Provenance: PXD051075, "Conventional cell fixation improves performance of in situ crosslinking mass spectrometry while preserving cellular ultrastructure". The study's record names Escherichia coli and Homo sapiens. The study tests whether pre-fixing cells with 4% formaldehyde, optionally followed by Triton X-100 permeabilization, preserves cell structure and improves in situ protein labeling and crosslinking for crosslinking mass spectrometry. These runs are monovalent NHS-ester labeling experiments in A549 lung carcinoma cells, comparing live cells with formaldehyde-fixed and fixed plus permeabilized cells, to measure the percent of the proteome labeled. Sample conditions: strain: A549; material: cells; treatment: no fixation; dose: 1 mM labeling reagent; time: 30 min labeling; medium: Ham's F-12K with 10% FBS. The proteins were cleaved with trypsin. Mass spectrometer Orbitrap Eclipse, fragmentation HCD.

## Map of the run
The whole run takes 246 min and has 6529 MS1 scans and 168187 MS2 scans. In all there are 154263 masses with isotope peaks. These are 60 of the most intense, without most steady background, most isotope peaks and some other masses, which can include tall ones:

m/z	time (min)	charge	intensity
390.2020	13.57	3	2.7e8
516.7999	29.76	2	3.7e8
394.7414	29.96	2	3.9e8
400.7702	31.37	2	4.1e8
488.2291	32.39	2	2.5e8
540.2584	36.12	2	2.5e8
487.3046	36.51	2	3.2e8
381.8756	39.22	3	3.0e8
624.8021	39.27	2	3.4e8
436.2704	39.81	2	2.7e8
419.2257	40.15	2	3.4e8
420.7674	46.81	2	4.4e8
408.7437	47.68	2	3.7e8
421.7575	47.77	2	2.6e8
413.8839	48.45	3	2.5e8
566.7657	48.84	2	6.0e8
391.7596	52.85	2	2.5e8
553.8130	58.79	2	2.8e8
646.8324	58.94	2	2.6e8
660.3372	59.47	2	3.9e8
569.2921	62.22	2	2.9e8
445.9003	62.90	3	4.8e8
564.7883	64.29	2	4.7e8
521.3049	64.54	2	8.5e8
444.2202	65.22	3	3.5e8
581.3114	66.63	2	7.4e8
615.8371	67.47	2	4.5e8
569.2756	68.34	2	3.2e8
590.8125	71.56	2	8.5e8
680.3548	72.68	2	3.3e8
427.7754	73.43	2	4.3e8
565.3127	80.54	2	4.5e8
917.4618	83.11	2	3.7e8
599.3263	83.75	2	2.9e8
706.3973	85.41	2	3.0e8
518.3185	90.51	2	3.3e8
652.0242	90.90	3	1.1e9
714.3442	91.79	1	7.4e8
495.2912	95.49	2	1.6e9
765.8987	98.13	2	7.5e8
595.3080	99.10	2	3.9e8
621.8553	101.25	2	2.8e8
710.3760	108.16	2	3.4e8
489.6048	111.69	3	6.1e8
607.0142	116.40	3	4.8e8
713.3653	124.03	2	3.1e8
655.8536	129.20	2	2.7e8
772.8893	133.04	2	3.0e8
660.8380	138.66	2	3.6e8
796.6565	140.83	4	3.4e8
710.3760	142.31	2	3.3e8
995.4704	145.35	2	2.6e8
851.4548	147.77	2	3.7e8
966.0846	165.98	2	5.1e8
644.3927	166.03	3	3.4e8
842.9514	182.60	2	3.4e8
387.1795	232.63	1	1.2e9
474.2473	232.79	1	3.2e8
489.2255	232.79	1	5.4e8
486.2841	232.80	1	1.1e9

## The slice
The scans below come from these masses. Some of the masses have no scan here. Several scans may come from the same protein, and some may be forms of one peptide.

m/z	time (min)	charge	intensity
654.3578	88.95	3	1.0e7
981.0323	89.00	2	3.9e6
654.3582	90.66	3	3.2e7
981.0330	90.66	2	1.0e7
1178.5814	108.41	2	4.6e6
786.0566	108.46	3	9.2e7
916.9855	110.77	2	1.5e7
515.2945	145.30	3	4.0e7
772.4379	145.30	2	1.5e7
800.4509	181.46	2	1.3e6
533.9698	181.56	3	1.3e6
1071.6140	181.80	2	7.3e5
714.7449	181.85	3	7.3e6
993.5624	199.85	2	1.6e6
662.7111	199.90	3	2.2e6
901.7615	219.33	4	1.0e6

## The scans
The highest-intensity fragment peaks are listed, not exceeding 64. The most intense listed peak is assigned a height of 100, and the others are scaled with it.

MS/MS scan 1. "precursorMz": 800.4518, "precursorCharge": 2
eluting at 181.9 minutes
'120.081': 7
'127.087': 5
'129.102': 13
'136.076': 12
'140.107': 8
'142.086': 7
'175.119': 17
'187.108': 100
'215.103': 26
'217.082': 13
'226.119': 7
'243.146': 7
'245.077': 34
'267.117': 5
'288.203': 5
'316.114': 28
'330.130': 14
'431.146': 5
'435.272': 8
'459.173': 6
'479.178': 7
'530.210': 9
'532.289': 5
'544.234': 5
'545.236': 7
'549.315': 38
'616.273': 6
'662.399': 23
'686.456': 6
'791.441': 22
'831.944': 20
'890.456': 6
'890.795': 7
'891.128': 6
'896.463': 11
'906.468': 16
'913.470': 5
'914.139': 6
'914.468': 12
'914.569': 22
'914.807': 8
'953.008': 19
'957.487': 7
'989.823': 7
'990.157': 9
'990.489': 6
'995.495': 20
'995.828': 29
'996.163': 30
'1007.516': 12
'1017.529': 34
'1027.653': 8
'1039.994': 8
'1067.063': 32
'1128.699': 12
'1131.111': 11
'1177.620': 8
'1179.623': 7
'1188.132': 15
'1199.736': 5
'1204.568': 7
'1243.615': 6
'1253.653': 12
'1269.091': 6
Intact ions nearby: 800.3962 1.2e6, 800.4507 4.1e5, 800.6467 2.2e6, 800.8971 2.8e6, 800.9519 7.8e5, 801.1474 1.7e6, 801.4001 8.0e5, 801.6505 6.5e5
Sequences that fit:
#1 GVDEATIIDILTK[+56.0262]R - low
Source protein: Annexin A1 (ANXA1, P04083), if the peptide is right
Ions assigned: 129.102 = a2 | 175.119 = y1 | 686.456 = y5 | 791.441 = prec-H2O++ | 914.569 = y7 | 1027.653 = y8 | 1128.699 = y9 | 1199.736 = y10

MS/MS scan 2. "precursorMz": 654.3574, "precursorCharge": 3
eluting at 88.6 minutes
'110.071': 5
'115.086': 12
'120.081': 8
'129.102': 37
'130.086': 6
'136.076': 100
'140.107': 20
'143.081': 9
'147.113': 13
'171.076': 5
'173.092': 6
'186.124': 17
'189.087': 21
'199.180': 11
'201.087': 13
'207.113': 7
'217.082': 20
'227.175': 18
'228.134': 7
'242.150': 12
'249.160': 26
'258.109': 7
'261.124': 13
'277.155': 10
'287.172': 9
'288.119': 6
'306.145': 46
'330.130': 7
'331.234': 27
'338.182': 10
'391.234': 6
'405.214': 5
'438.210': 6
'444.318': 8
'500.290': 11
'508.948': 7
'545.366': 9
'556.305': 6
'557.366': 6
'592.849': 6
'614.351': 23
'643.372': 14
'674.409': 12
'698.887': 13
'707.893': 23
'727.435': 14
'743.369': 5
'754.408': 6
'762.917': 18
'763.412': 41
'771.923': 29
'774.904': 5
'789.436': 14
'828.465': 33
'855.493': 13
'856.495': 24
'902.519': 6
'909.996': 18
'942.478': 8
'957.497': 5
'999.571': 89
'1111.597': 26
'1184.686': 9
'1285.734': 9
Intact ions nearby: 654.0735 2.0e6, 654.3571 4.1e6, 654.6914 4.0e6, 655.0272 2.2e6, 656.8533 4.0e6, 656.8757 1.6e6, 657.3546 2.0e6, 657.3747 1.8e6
Sequences that fit:
#1 AAYLQETGKPLDETLK[+56.0262]K - fairly high
Source protein: Annexin A1 (ANXA1, P04083)
Ions assigned: 115.086 = a2 | 129.102 = y1-H2O | 130.086 = y1-NH3 | 136.076 = imm Y | 143.081 = b2 | 147.113 = y1 | 186.124 = GK internal | 242.150 = LQ internal | 249.160 = YL-CO internal | 258.109 = QE internal | 277.155 = YL internal | 287.172 = TGK internal | 288.119 = ETG internal | 306.145 = b3 | 331.234 = y2 | 405.214 = YLQ internal | 444.318 = y3 | 500.290 = y8++ | 545.366 = y4 | 592.849 = y10++ | 643.372 = y11++ | 674.409 = y5 | 698.887 = y12-H2O++ | 707.893 = y12++ | 762.917 = y13-H2O++ | 763.412 = y13-NH3++ | 771.923 = y13++ | 789.436 = y6 | 828.465 = y14++ | 902.519 = y7 | 909.996 = y15++ | 999.571 = y8 | 1184.686 = y10 | 1285.734 = y11

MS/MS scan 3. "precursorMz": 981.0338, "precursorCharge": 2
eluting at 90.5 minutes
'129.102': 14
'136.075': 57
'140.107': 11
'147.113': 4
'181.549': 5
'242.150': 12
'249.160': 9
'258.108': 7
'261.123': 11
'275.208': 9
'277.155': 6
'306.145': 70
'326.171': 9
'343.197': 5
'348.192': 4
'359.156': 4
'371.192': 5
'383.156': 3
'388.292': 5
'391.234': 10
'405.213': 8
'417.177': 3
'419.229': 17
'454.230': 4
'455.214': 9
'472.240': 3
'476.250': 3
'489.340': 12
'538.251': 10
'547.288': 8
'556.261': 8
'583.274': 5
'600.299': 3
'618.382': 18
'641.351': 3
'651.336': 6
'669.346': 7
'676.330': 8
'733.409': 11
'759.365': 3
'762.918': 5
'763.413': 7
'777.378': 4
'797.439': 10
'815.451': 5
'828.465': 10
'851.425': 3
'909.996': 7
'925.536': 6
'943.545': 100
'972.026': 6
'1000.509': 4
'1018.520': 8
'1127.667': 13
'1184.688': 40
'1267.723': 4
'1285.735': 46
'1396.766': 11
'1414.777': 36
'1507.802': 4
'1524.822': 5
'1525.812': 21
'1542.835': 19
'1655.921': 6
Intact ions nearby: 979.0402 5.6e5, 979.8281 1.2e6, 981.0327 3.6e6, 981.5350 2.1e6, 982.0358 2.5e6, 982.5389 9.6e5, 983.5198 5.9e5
Same neutral mass as scan 2, at another charge, but 2 min later. A modification may sit on another residue here, which would move the fragments between the two sites. Recurring here: that scan's b3, y1, y10, y11, y14++ and y15++.
Sequences that fit:
#1 AAYLQETGK[+56.0262]PLDETLKK - fairly high
Source protein: Annexin A1 (ANXA1, P04083)
Ions assigned: 129.102 = y1-H2O | 136.075 = imm Y | 147.113 = y1 | 242.150 = LQ internal | 249.160 = YL-CO internal | 258.108 = QE internal | 275.208 = y2 | 277.155 = YL internal | 306.145 = b3 | 326.171 = PLD internal | 343.197 = TGK[+56.0262] internal | 348.192 = AYL internal | 359.156 = QET internal | 371.192 = LQE internal | 388.292 = y3 | 391.234 = a4 | 405.213 = YLQ internal | 419.229 = b4 | 455.214 = PLDE internal | 472.240 = LQET internal | 476.250 = AYLQ internal | 489.340 = y4 | 547.288 = b5 | 556.261 = PLDET internal | 618.382 = y5 | 669.346 = PLDETL internal | 676.330 = b6 | 733.409 = y6 | 759.365 = b7-H2O | 762.918 = y13-H2O++ | 763.413 = y13-NH3++ | 777.378 = b7 | 828.465 = y14++ | 909.996 = y15++ | 925.536 = y8-H2O | 943.545 = y8 | 972.026 = prec-H2O++ | 1000.509 = b9-H2O | 1018.520 = b9 | 1127.667 = y9 | 1184.688 = y10 | 1267.723 = y11-H2O | 1285.735 = y11 | 1396.766 = y12-H2O | 1414.777 = y12 | 1524.822 = y13-H2O | 1525.812 = y13-NH3 | 1542.835 = y13 | 1655.921 = y14

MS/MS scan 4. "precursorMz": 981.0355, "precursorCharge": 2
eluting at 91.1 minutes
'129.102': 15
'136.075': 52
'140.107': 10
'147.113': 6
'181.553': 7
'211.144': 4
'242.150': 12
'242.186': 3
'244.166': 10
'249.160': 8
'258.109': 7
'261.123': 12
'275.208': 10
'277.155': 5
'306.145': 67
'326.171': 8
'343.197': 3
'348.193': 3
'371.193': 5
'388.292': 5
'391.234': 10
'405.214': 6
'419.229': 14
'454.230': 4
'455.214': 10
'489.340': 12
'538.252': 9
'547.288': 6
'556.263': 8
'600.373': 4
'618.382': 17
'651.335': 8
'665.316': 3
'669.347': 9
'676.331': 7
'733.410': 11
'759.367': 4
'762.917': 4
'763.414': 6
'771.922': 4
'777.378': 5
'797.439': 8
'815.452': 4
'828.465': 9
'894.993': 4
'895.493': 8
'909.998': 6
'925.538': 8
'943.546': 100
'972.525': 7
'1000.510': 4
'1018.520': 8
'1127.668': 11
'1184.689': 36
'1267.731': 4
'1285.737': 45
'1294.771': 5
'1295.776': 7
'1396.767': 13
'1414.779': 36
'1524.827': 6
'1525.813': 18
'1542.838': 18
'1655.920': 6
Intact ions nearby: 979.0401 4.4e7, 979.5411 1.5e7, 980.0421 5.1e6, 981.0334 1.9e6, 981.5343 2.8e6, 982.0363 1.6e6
The same precursor as scan 3. Recurring here: scan 3's y9, y10, y11, y12, y13, y14, y14++ and y15++.
Sequences that fit:
#1 AAYLQETGK[+56.0262]PLDETLKK - fairly high
Source protein: Annexin A1 (ANXA1, P04083)
Ions assigned: 129.102 = y1-H2O | 136.075 = imm Y | 147.113 = y1 | 211.144 = PL internal | 242.150 = LQ internal | 242.186 = LK internal | 249.160 = YL-CO internal | 258.109 = QE internal | 275.208 = y2 | 277.155 = YL internal | 306.145 = b3 | 326.171 = PLD internal | 343.197 = TGK[+56.0262] internal | 348.193 = AYL internal | 371.193 = LQE internal | 388.292 = y3 | 391.234 = a4 | 405.214 = YLQ internal | 419.229 = b4 | 455.214 = PLDE internal | 489.340 = y4 | 547.288 = b5 | 556.263 = PLDET internal | 600.373 = y5-H2O | 618.382 = y5 | 669.347 = PLDETL internal | 676.331 = b6 | 733.410 = y6 | 759.367 = b7-H2O | 762.917 = y13-H2O++ | 763.414 = y13-NH3++ | 771.922 = y13++ | 777.378 = b7 | 828.465 = y14++ | 909.998 = y15++ | 925.538 = y8-H2O | 943.546 = y8 | 972.525 = prec-NH3++ | 1000.510 = b9-H2O | 1018.520 = b9 | 1127.668 = y9 | 1184.689 = y10 | 1267.731 = y11-H2O | 1285.737 = y11 | 1396.767 = y12-H2O | 1414.779 = y12 | 1524.827 = y13-H2O | 1525.813 = y13-NH3 | 1542.838 = y13 | 1655.920 = y14

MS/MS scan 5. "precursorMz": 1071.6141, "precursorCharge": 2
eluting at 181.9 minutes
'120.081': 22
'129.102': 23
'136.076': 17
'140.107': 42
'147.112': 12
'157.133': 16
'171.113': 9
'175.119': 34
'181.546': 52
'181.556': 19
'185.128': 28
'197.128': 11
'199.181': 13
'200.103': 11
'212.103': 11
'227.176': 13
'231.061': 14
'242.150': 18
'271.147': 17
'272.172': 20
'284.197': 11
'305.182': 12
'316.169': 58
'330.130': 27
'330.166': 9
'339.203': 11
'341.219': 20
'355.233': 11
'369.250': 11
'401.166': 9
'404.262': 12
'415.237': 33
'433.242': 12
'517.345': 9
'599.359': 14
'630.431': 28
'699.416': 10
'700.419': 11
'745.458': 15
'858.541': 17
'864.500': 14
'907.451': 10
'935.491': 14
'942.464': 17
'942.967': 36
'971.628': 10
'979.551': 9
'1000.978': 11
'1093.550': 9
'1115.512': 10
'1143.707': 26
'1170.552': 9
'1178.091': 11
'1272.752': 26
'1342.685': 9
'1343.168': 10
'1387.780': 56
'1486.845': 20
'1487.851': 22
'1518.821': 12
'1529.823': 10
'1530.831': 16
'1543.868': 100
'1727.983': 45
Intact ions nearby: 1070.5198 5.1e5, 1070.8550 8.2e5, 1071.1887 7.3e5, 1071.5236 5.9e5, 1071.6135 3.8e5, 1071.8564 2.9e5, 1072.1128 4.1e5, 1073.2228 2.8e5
Sequences that fit:
#1 AIMVK[+56.0262]GVDEATIIDILTKR - fairly high
Source protein: Annexin A1 (ANXA1, P04083)
Ions assigned: 157.133 = a2 | 175.119 = y1 | 185.128 = b2 | 199.181 = II-CO internal | 227.176 = II internal | 242.150 = K[+56.0262]G internal | 284.197 = VK[+56.0262] internal | 316.169 = b3 | 341.219 = VK[+56.0262]G internal | 401.166 = GVDE internal | 404.262 = y3 | 415.237 = b4 | 517.345 = y4 | 599.359 = b5 | 630.431 = y5 | 745.458 = y6 | 858.541 = y7 | 864.500 = y15++ | 971.628 = y8 | 979.551 = y17++ | 1143.707 = y10 | 1272.752 = y11 | 1387.780 = y12 | 1486.845 = y13 | 1487.851 = y13 isotope | 1543.868 = y14 | 1727.983 = y15

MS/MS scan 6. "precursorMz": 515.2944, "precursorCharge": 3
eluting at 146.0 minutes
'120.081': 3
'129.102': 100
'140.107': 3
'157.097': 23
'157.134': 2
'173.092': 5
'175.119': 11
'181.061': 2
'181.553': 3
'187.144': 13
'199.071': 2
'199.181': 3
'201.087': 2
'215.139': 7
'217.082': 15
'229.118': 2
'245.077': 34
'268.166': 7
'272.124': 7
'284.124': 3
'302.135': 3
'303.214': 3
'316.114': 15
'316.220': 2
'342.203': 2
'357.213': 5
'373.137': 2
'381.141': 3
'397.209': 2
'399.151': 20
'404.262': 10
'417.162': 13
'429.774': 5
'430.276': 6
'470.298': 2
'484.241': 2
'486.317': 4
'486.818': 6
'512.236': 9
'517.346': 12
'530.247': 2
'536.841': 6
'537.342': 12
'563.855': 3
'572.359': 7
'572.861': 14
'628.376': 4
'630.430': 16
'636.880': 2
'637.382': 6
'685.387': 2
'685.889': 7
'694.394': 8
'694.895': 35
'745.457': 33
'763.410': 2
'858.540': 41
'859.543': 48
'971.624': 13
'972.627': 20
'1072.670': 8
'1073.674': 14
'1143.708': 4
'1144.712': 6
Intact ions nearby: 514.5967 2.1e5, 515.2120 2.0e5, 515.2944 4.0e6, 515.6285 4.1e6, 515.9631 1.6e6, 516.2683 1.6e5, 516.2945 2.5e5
Against scan 5, this peptide measures about 598.35 Da lighter. Recurring here: that scan's y1, y3, y4, y5, y6, y7, y8 and y10.
Sequences that fit:
#1 GVDEATIIDILTKR - high
Source protein: Annexin A1 (ANXA1, P04083)
Ions assigned: 129.102 = a2 | 157.097 = b2 | 173.092 = AT internal | 175.119 = y1 | 187.144 = TI-CO internal | 201.087 = EA internal | 215.139 = TI internal | 217.082 = DE-CO internal | 229.118 = ID internal | 245.077 = DE internal | 272.124 = b3 | 284.124 = EAT-H2O internal | 302.135 = EAT internal | 303.214 = y2 | 316.114 = DEA internal | 342.203 = IID internal | 404.262 = y3 | 417.162 = DEAT internal | 429.774 = y7++ | 486.317 = y8++ | 517.346 = y4 | 536.841 = y9++ | 572.359 = y10++ | 630.430 = y5 | 636.880 = y11++ | 685.387 = b13++ | 694.394 = y12++ | 745.457 = y6 | 858.540 = y7 | 971.624 = y8 | 1072.670 = y9 | 1143.708 = y10

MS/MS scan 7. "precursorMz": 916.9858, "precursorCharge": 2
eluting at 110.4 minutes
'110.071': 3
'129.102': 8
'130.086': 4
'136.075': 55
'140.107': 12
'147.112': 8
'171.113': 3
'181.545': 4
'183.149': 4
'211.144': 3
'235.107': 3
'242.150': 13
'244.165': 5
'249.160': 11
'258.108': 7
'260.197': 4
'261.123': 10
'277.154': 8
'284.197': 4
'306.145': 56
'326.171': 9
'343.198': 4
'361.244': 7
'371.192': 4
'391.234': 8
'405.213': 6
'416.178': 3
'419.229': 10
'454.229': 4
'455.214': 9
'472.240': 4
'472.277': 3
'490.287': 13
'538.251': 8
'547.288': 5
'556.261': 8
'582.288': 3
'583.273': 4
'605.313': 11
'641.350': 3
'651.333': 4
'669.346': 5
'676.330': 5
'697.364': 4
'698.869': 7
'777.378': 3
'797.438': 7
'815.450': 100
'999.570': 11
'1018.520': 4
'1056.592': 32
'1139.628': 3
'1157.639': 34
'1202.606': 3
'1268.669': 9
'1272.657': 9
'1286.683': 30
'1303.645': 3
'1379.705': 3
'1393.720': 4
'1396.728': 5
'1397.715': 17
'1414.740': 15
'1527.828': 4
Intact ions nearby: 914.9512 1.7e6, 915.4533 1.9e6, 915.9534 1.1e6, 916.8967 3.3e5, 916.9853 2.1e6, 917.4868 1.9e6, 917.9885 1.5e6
Compared with scan 2, the neutral mass is about 128.09 Da lighter. Recurring here: scan 2's b3 and y1. Moved by the same mass: that scan's y10 to 1056.592 (y9 here), y11 to 1157.639 (y10 here).
Sequences that fit:
#1 AAYLQETGK[+56.0262]PLDETLK - fairly high
Source protein: Annexin A1 (ANXA1, P04083)
Ions assigned: 129.102 = y1-H2O | 130.086 = y1-NH3 | 136.075 = imm Y | 147.112 = y1 | 183.149 = PL-CO internal | 211.144 = PL internal | 235.107 = AY internal | 242.150 = LQ internal | 249.160 = YL-CO internal | 258.108 = QE internal | 260.197 = y2 | 277.154 = YL internal | 306.145 = b3 | 326.171 = PLD internal | 343.198 = TGK[+56.0262] internal | 361.244 = y3 | 371.192 = LQE internal | 391.234 = a4 | 405.213 = YLQ internal | 416.178 = QETG internal | 419.229 = b4 | 455.214 = PLDE internal | 472.240 = LQET internal | 472.277 = y4-H2O | 490.287 = y4 | 547.288 = b5 | 556.261 = PLDET internal | 605.313 = y5 | 669.346 = PLDETL internal | 676.330 = b6 | 698.869 = y12-H2O++ | 777.378 = b7 | 797.438 = y7-H2O | 815.450 = y7 | 999.570 = y8 | 1018.520 = b9 | 1056.592 = y9 | 1139.628 = y10-H2O | 1157.639 = y10 | 1268.669 = y11-H2O | 1286.683 = y11 | 1396.728 = y12-H2O | 1397.715 = y12-NH3 | 1414.740 = y12 | 1527.828 = y13

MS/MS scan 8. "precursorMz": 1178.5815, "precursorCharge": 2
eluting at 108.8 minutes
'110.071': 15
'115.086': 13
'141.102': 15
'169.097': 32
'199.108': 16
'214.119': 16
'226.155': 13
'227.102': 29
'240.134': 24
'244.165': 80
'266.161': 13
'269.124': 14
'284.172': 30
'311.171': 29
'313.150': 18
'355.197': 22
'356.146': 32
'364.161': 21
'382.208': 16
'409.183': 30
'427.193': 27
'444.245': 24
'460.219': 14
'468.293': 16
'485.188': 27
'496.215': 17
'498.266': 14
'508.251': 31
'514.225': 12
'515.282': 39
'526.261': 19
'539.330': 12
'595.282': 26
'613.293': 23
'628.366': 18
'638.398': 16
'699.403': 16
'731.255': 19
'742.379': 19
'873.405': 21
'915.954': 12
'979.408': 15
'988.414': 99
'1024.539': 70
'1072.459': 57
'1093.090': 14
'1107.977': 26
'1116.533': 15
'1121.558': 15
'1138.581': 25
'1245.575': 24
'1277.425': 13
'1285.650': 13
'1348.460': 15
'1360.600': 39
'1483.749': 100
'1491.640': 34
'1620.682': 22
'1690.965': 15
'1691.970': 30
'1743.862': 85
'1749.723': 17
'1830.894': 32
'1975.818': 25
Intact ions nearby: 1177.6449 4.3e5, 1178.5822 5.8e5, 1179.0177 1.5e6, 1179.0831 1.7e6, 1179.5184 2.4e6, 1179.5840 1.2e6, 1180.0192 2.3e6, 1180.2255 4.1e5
Sequences that fit:
#1 GGPGSAVSPYPTFNPSSDVAALHK - high
Source protein: Annexin A1 (ANXA1, P04083)
Ions assigned: 110.071 = imm H | 266.161 = y2-H2O | 269.124 = b4 | 284.172 = y2 | 313.150 = PGSA internal | 355.197 = AVSP internal | 409.183 = b6-H2O | 427.193 = b6 | 460.219 = PTFN internal | 468.293 = y4 | 498.266 = a7 | 508.251 = b7-H2O | 526.261 = b7 | 539.330 = y5 | 595.282 = b8-H2O | 613.293 = b8 | 638.398 = y6 | 742.379 = y14++ | 873.405 = b10 | 915.954 = y17++ | 1024.539 = y10 | 1121.558 = y22++ | 1138.581 = y11 | 1285.650 = y12 | 1483.749 = y14 | 1743.862 = y16 | 1830.894 = y17
Probably mixed in: AAAPAPEEEMDEC[+57.0215]EQALAAEPK (2+), giving 214.119 = b3 | 244.165 = y2 | 311.171 = b4 | 382.208 = b5 | 444.245 = y4 | 515.282 = y5 | 628.366 = y6 | 699.403 = y7 | 1116.533 = y10 | 1245.575 = y11 | 1360.600 = y12 | 1491.640 = y13 | 1620.682 = y14 | 1749.723 = y15 | 1975.818 = y17

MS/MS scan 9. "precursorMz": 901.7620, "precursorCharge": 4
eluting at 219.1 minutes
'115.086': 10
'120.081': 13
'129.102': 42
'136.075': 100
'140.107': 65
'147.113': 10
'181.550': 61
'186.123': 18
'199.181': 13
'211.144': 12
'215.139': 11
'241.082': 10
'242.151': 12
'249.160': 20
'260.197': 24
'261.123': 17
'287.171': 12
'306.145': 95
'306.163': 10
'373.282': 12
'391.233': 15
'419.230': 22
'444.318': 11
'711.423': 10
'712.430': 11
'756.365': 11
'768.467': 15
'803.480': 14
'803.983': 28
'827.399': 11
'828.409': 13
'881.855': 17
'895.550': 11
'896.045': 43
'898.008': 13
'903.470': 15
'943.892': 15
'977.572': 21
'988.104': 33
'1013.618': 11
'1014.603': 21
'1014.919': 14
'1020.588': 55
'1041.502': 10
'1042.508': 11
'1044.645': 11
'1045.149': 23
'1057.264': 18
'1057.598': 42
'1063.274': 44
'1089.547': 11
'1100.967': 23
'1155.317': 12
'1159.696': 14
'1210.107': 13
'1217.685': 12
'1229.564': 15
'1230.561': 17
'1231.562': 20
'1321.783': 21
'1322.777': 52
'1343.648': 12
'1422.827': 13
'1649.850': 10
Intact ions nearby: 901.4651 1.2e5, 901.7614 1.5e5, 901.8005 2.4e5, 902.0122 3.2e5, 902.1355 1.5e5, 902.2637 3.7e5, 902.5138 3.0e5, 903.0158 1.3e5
Sequences that fit:
#1 AAYLQETGKPLDETLK[+56.0262]K[+56.0262]ALTGHLEEVVLALLK - very low
#2 AAYLQETGK[+56.0262]PLDETLKK[+56.0262]ALTGHLEEVVLALLK - very low
The site of the modification is ambiguous.
Source protein: Annexin A1 (ANXA1, P04083), if the peptide is right
Ions assigned (best match): 115.086 = a2 | 129.102 = y1-H2O | 136.075 = imm Y | 147.113 = y1 | 260.197 = y2 | 287.171 = TGK internal | 306.145 = b3 | 373.282 = y3 | 391.233 = a4 | 419.230 = b4 | 444.318 = y4 | 711.423 = y13++ | 803.480 = y15++ | 895.550 = y16++ | 1013.618 = y9 | 1321.783 = y23++

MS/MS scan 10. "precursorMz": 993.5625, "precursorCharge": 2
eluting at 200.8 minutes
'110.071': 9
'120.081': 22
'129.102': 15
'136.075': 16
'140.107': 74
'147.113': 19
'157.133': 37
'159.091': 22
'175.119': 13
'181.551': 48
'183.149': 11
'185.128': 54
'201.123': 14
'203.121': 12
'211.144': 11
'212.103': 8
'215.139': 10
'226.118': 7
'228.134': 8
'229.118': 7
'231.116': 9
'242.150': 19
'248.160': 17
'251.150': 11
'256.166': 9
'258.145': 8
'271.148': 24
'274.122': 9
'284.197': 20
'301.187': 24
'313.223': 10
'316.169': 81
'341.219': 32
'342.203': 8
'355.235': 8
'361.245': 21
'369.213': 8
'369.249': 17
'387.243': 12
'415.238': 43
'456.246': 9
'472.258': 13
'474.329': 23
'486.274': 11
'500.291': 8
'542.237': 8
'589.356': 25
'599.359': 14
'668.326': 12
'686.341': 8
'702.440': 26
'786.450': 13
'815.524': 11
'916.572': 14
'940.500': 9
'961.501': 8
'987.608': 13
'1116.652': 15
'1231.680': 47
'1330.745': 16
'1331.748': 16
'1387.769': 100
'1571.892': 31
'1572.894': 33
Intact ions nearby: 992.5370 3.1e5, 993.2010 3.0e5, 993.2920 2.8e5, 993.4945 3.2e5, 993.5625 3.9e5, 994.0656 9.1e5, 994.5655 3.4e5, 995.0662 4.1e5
Relative to scan 5, this peptide measures about 156.10 Da lighter. Shared peaks include scan 5's b2, b3, b4 and b5. Moved by the same mass: that scan's y3 to 248.160 (y2 here), y4 to 361.245 (y3 here), y5 to 474.329 (y4 here), y6 to 589.356 (y5 here), y7 to 702.440 (y6 here).
Sequences that fit:
#1 AIMVK[+56.0262]GVDEATIIDILTK - fairly high
Source protein: Annexin A1 (ANXA1, P04083)
Ions assigned: 129.102 = y1-H2O | 147.113 = y1 | 157.133 = a2 | 185.128 = b2 | 201.123 = ID-CO internal | 203.121 = MV-CO internal | 215.139 = TI internal | 229.118 = ID internal | 231.116 = MV internal | 242.150 = K[+56.0262]G internal | 248.160 = y2 | 284.197 = VK[+56.0262] internal | 316.169 = b3 | 341.219 = VK[+56.0262]G internal | 342.203 = IID internal | 361.245 = y3 | 387.243 = a4 | 415.238 = b4 | 456.246 = K[+56.0262]GVD internal | 472.258 = MVK[+56.0262]G internal | 474.329 = y4 | 589.356 = y5 | 599.359 = b5 | 702.440 = y6 | 786.450 = y14++ | 815.524 = y7 | 916.572 = y8 | 987.608 = y9 | 1116.652 = y10 | 1231.680 = y11 | 1330.745 = y12 | 1331.748 = y12 isotope | 1387.769 = y13 | 1571.892 = y14 | 1572.894 = y14 isotope

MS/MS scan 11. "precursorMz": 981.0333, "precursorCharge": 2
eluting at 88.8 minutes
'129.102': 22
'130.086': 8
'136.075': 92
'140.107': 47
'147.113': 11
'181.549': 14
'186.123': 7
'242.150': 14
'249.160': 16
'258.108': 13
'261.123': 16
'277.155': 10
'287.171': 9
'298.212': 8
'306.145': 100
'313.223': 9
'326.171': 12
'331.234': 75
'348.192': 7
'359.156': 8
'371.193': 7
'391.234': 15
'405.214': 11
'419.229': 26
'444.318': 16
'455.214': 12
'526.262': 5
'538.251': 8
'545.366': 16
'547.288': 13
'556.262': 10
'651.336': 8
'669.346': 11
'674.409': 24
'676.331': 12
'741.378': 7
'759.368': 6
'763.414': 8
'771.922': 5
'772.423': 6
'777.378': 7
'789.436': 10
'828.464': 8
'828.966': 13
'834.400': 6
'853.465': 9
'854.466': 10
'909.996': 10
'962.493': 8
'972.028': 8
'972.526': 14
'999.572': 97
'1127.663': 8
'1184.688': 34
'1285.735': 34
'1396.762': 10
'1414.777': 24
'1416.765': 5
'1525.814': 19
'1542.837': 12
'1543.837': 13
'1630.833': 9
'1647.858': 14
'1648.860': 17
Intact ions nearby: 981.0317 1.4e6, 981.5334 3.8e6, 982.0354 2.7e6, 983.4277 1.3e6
The same precursor as scan 3, but 2 min earlier. A modification may sit on another residue here, which would move the fragments between the two sites. Recurring here: scan 3's y1, y9, y10, y11, y12, y13, y14++ and y15++.
Sequences that fit:
#1 AAYLQETGKPLDETLK[+56.0262]K - fairly high
Source protein: Annexin A1 (ANXA1, P04083)
Ions assigned: 129.102 = y1-H2O | 130.086 = y1-NH3 | 136.075 = imm Y | 147.113 = y1 | 186.123 = GK internal | 242.150 = LQ internal | 249.160 = YL-CO internal | 258.108 = QE internal | 277.155 = YL internal | 287.171 = TGK internal | 298.212 = LK[+56.0262] internal | 306.145 = b3 | 313.223 = y2-H2O | 326.171 = PLD internal | 331.234 = y2 | 348.192 = AYL internal | 359.156 = QET internal | 371.193 = LQE internal | 391.234 = a4 | 405.214 = YLQ internal | 419.229 = b4 | 444.318 = y3 | 455.214 = PLDE internal | 545.366 = y4 | 547.288 = b5 | 556.262 = PLDET internal | 669.346 = PLDETL internal | 674.409 = y5 | 676.331 = b6 | 763.414 = y13-NH3++ | 771.922 = y13++ | 772.423 = y13++ isotope | 777.378 = b7 | 789.436 = y6 | 828.464 = y14++ | 828.966 = y14++ isotope | 834.400 = b8 | 909.996 = y15++ | 962.493 = b9 | 972.028 = prec-H2O++ | 972.526 = prec-NH3++ | 999.572 = y8 | 1127.663 = y9 | 1184.688 = y10 | 1285.735 = y11 | 1396.762 = y12-H2O | 1414.777 = y12 | 1525.814 = y13-NH3 | 1542.837 = y13 | 1543.837 = y13 isotope | 1630.833 = b15

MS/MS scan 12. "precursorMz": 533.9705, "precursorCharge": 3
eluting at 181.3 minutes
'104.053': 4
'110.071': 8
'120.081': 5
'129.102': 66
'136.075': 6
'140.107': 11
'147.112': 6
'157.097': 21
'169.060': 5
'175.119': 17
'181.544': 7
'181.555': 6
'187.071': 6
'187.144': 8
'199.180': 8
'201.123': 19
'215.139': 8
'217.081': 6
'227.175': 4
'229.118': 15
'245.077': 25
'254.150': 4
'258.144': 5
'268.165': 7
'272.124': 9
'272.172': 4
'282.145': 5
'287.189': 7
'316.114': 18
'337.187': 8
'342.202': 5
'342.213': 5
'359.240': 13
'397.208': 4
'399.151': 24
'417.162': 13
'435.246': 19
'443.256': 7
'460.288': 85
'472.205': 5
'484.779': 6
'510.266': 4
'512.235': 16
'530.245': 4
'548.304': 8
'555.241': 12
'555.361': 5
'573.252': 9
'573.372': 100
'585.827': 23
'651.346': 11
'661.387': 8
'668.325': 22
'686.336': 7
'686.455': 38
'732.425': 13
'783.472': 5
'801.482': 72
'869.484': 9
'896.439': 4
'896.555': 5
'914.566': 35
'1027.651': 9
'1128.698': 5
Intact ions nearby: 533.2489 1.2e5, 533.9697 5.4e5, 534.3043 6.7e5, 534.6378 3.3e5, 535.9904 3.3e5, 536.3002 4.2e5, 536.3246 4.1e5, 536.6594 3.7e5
Relative to scan 6, this peptide measures about 56.03 Da heavier. Shared peaks include scan 6's b2, b3 and y1. Shifted by that mass: scan 6's y2 to 359.240, y3 to 460.288, y4 to 573.372, y5 to 686.455, y6 to 801.482.
Sequences that fit:
#1 GVDEATIIDILTK[+56.0262]R - fairly high
Source protein: Annexin A1 (ANXA1, P04083)
Ions assigned: 129.102 = a2 | 157.097 = b2 | 175.119 = y1 | 187.144 = TI-CO internal | 199.180 = II-CO internal | 201.123 = ID-CO internal | 215.139 = TI internal | 217.081 = DE-CO internal | 227.175 = II internal | 229.118 = ID internal | 245.077 = DE internal | 272.124 = b3 | 287.189 = y4++ | 316.114 = DEA internal | 342.202 = IID internal | 342.213 = y2-NH3 | 359.240 = y2 | 417.162 = DEAT internal | 460.288 = y3 | 472.205 = b5 | 555.241 = b6-H2O | 555.361 = y4-H2O | 573.252 = b6 | 573.372 = y4 | 668.325 = b7-H2O | 686.336 = b7 | 686.455 = y5 | 783.472 = y6-H2O | 801.482 = y6 | 896.439 = b9-H2O | 896.555 = y7-H2O | 914.566 = y7 | 1027.651 = y8 | 1128.698 = y9

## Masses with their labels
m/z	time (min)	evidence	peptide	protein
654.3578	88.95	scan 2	AAYLQETGKPLDETLK[+56.0262]K	ANXA1
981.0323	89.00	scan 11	AAYLQETGKPLDETLK[+56.0262]K	ANXA1
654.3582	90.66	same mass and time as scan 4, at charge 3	AAYLQETGK[+56.0262]PLDETLKK	ANXA1
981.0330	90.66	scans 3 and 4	AAYLQETGK[+56.0262]PLDETLKK	ANXA1
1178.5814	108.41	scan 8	GGPGSAVSPYPTFNPSSDVAALHK	ANXA1
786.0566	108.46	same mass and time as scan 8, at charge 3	GGPGSAVSPYPTFNPSSDVAALHK	ANXA1
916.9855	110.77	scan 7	AAYLQETGK[+56.0262]PLDETLK	ANXA1
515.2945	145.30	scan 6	GVDEATIIDILTKR	ANXA1
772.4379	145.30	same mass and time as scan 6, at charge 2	GVDEATIIDILTKR	ANXA1
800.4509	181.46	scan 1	GVDEATIIDILTK[+56.0262]R (only a guess)	ANXA1, if the peptide is right
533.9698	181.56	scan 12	GVDEATIIDILTK[+56.0262]R	ANXA1
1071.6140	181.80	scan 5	AIMVK[+56.0262]GVDEATIIDILTKR	ANXA1
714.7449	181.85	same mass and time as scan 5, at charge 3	AIMVK[+56.0262]GVDEATIIDILTKR	ANXA1
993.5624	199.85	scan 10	AIMVK[+56.0262]GVDEATIIDILTK	ANXA1
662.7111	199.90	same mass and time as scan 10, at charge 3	AIMVK[+56.0262]GVDEATIIDILTK	ANXA1
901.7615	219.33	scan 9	AAYLQETGKPLDETLK[+56.0262]K[+56.0262]ALTGHLEEVVLALLK (only a guess)	ANXA1, if the peptide is right

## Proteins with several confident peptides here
- Scans 2, 3, 4, 5, 6, 7, 8, 10, 11 and 12: 6 peptides of Annexin A1 (ANXA1, P04083). These scans cover residues 30-72 and 82-98 of its 346 residues. Scans 1 and 9 may belong here too.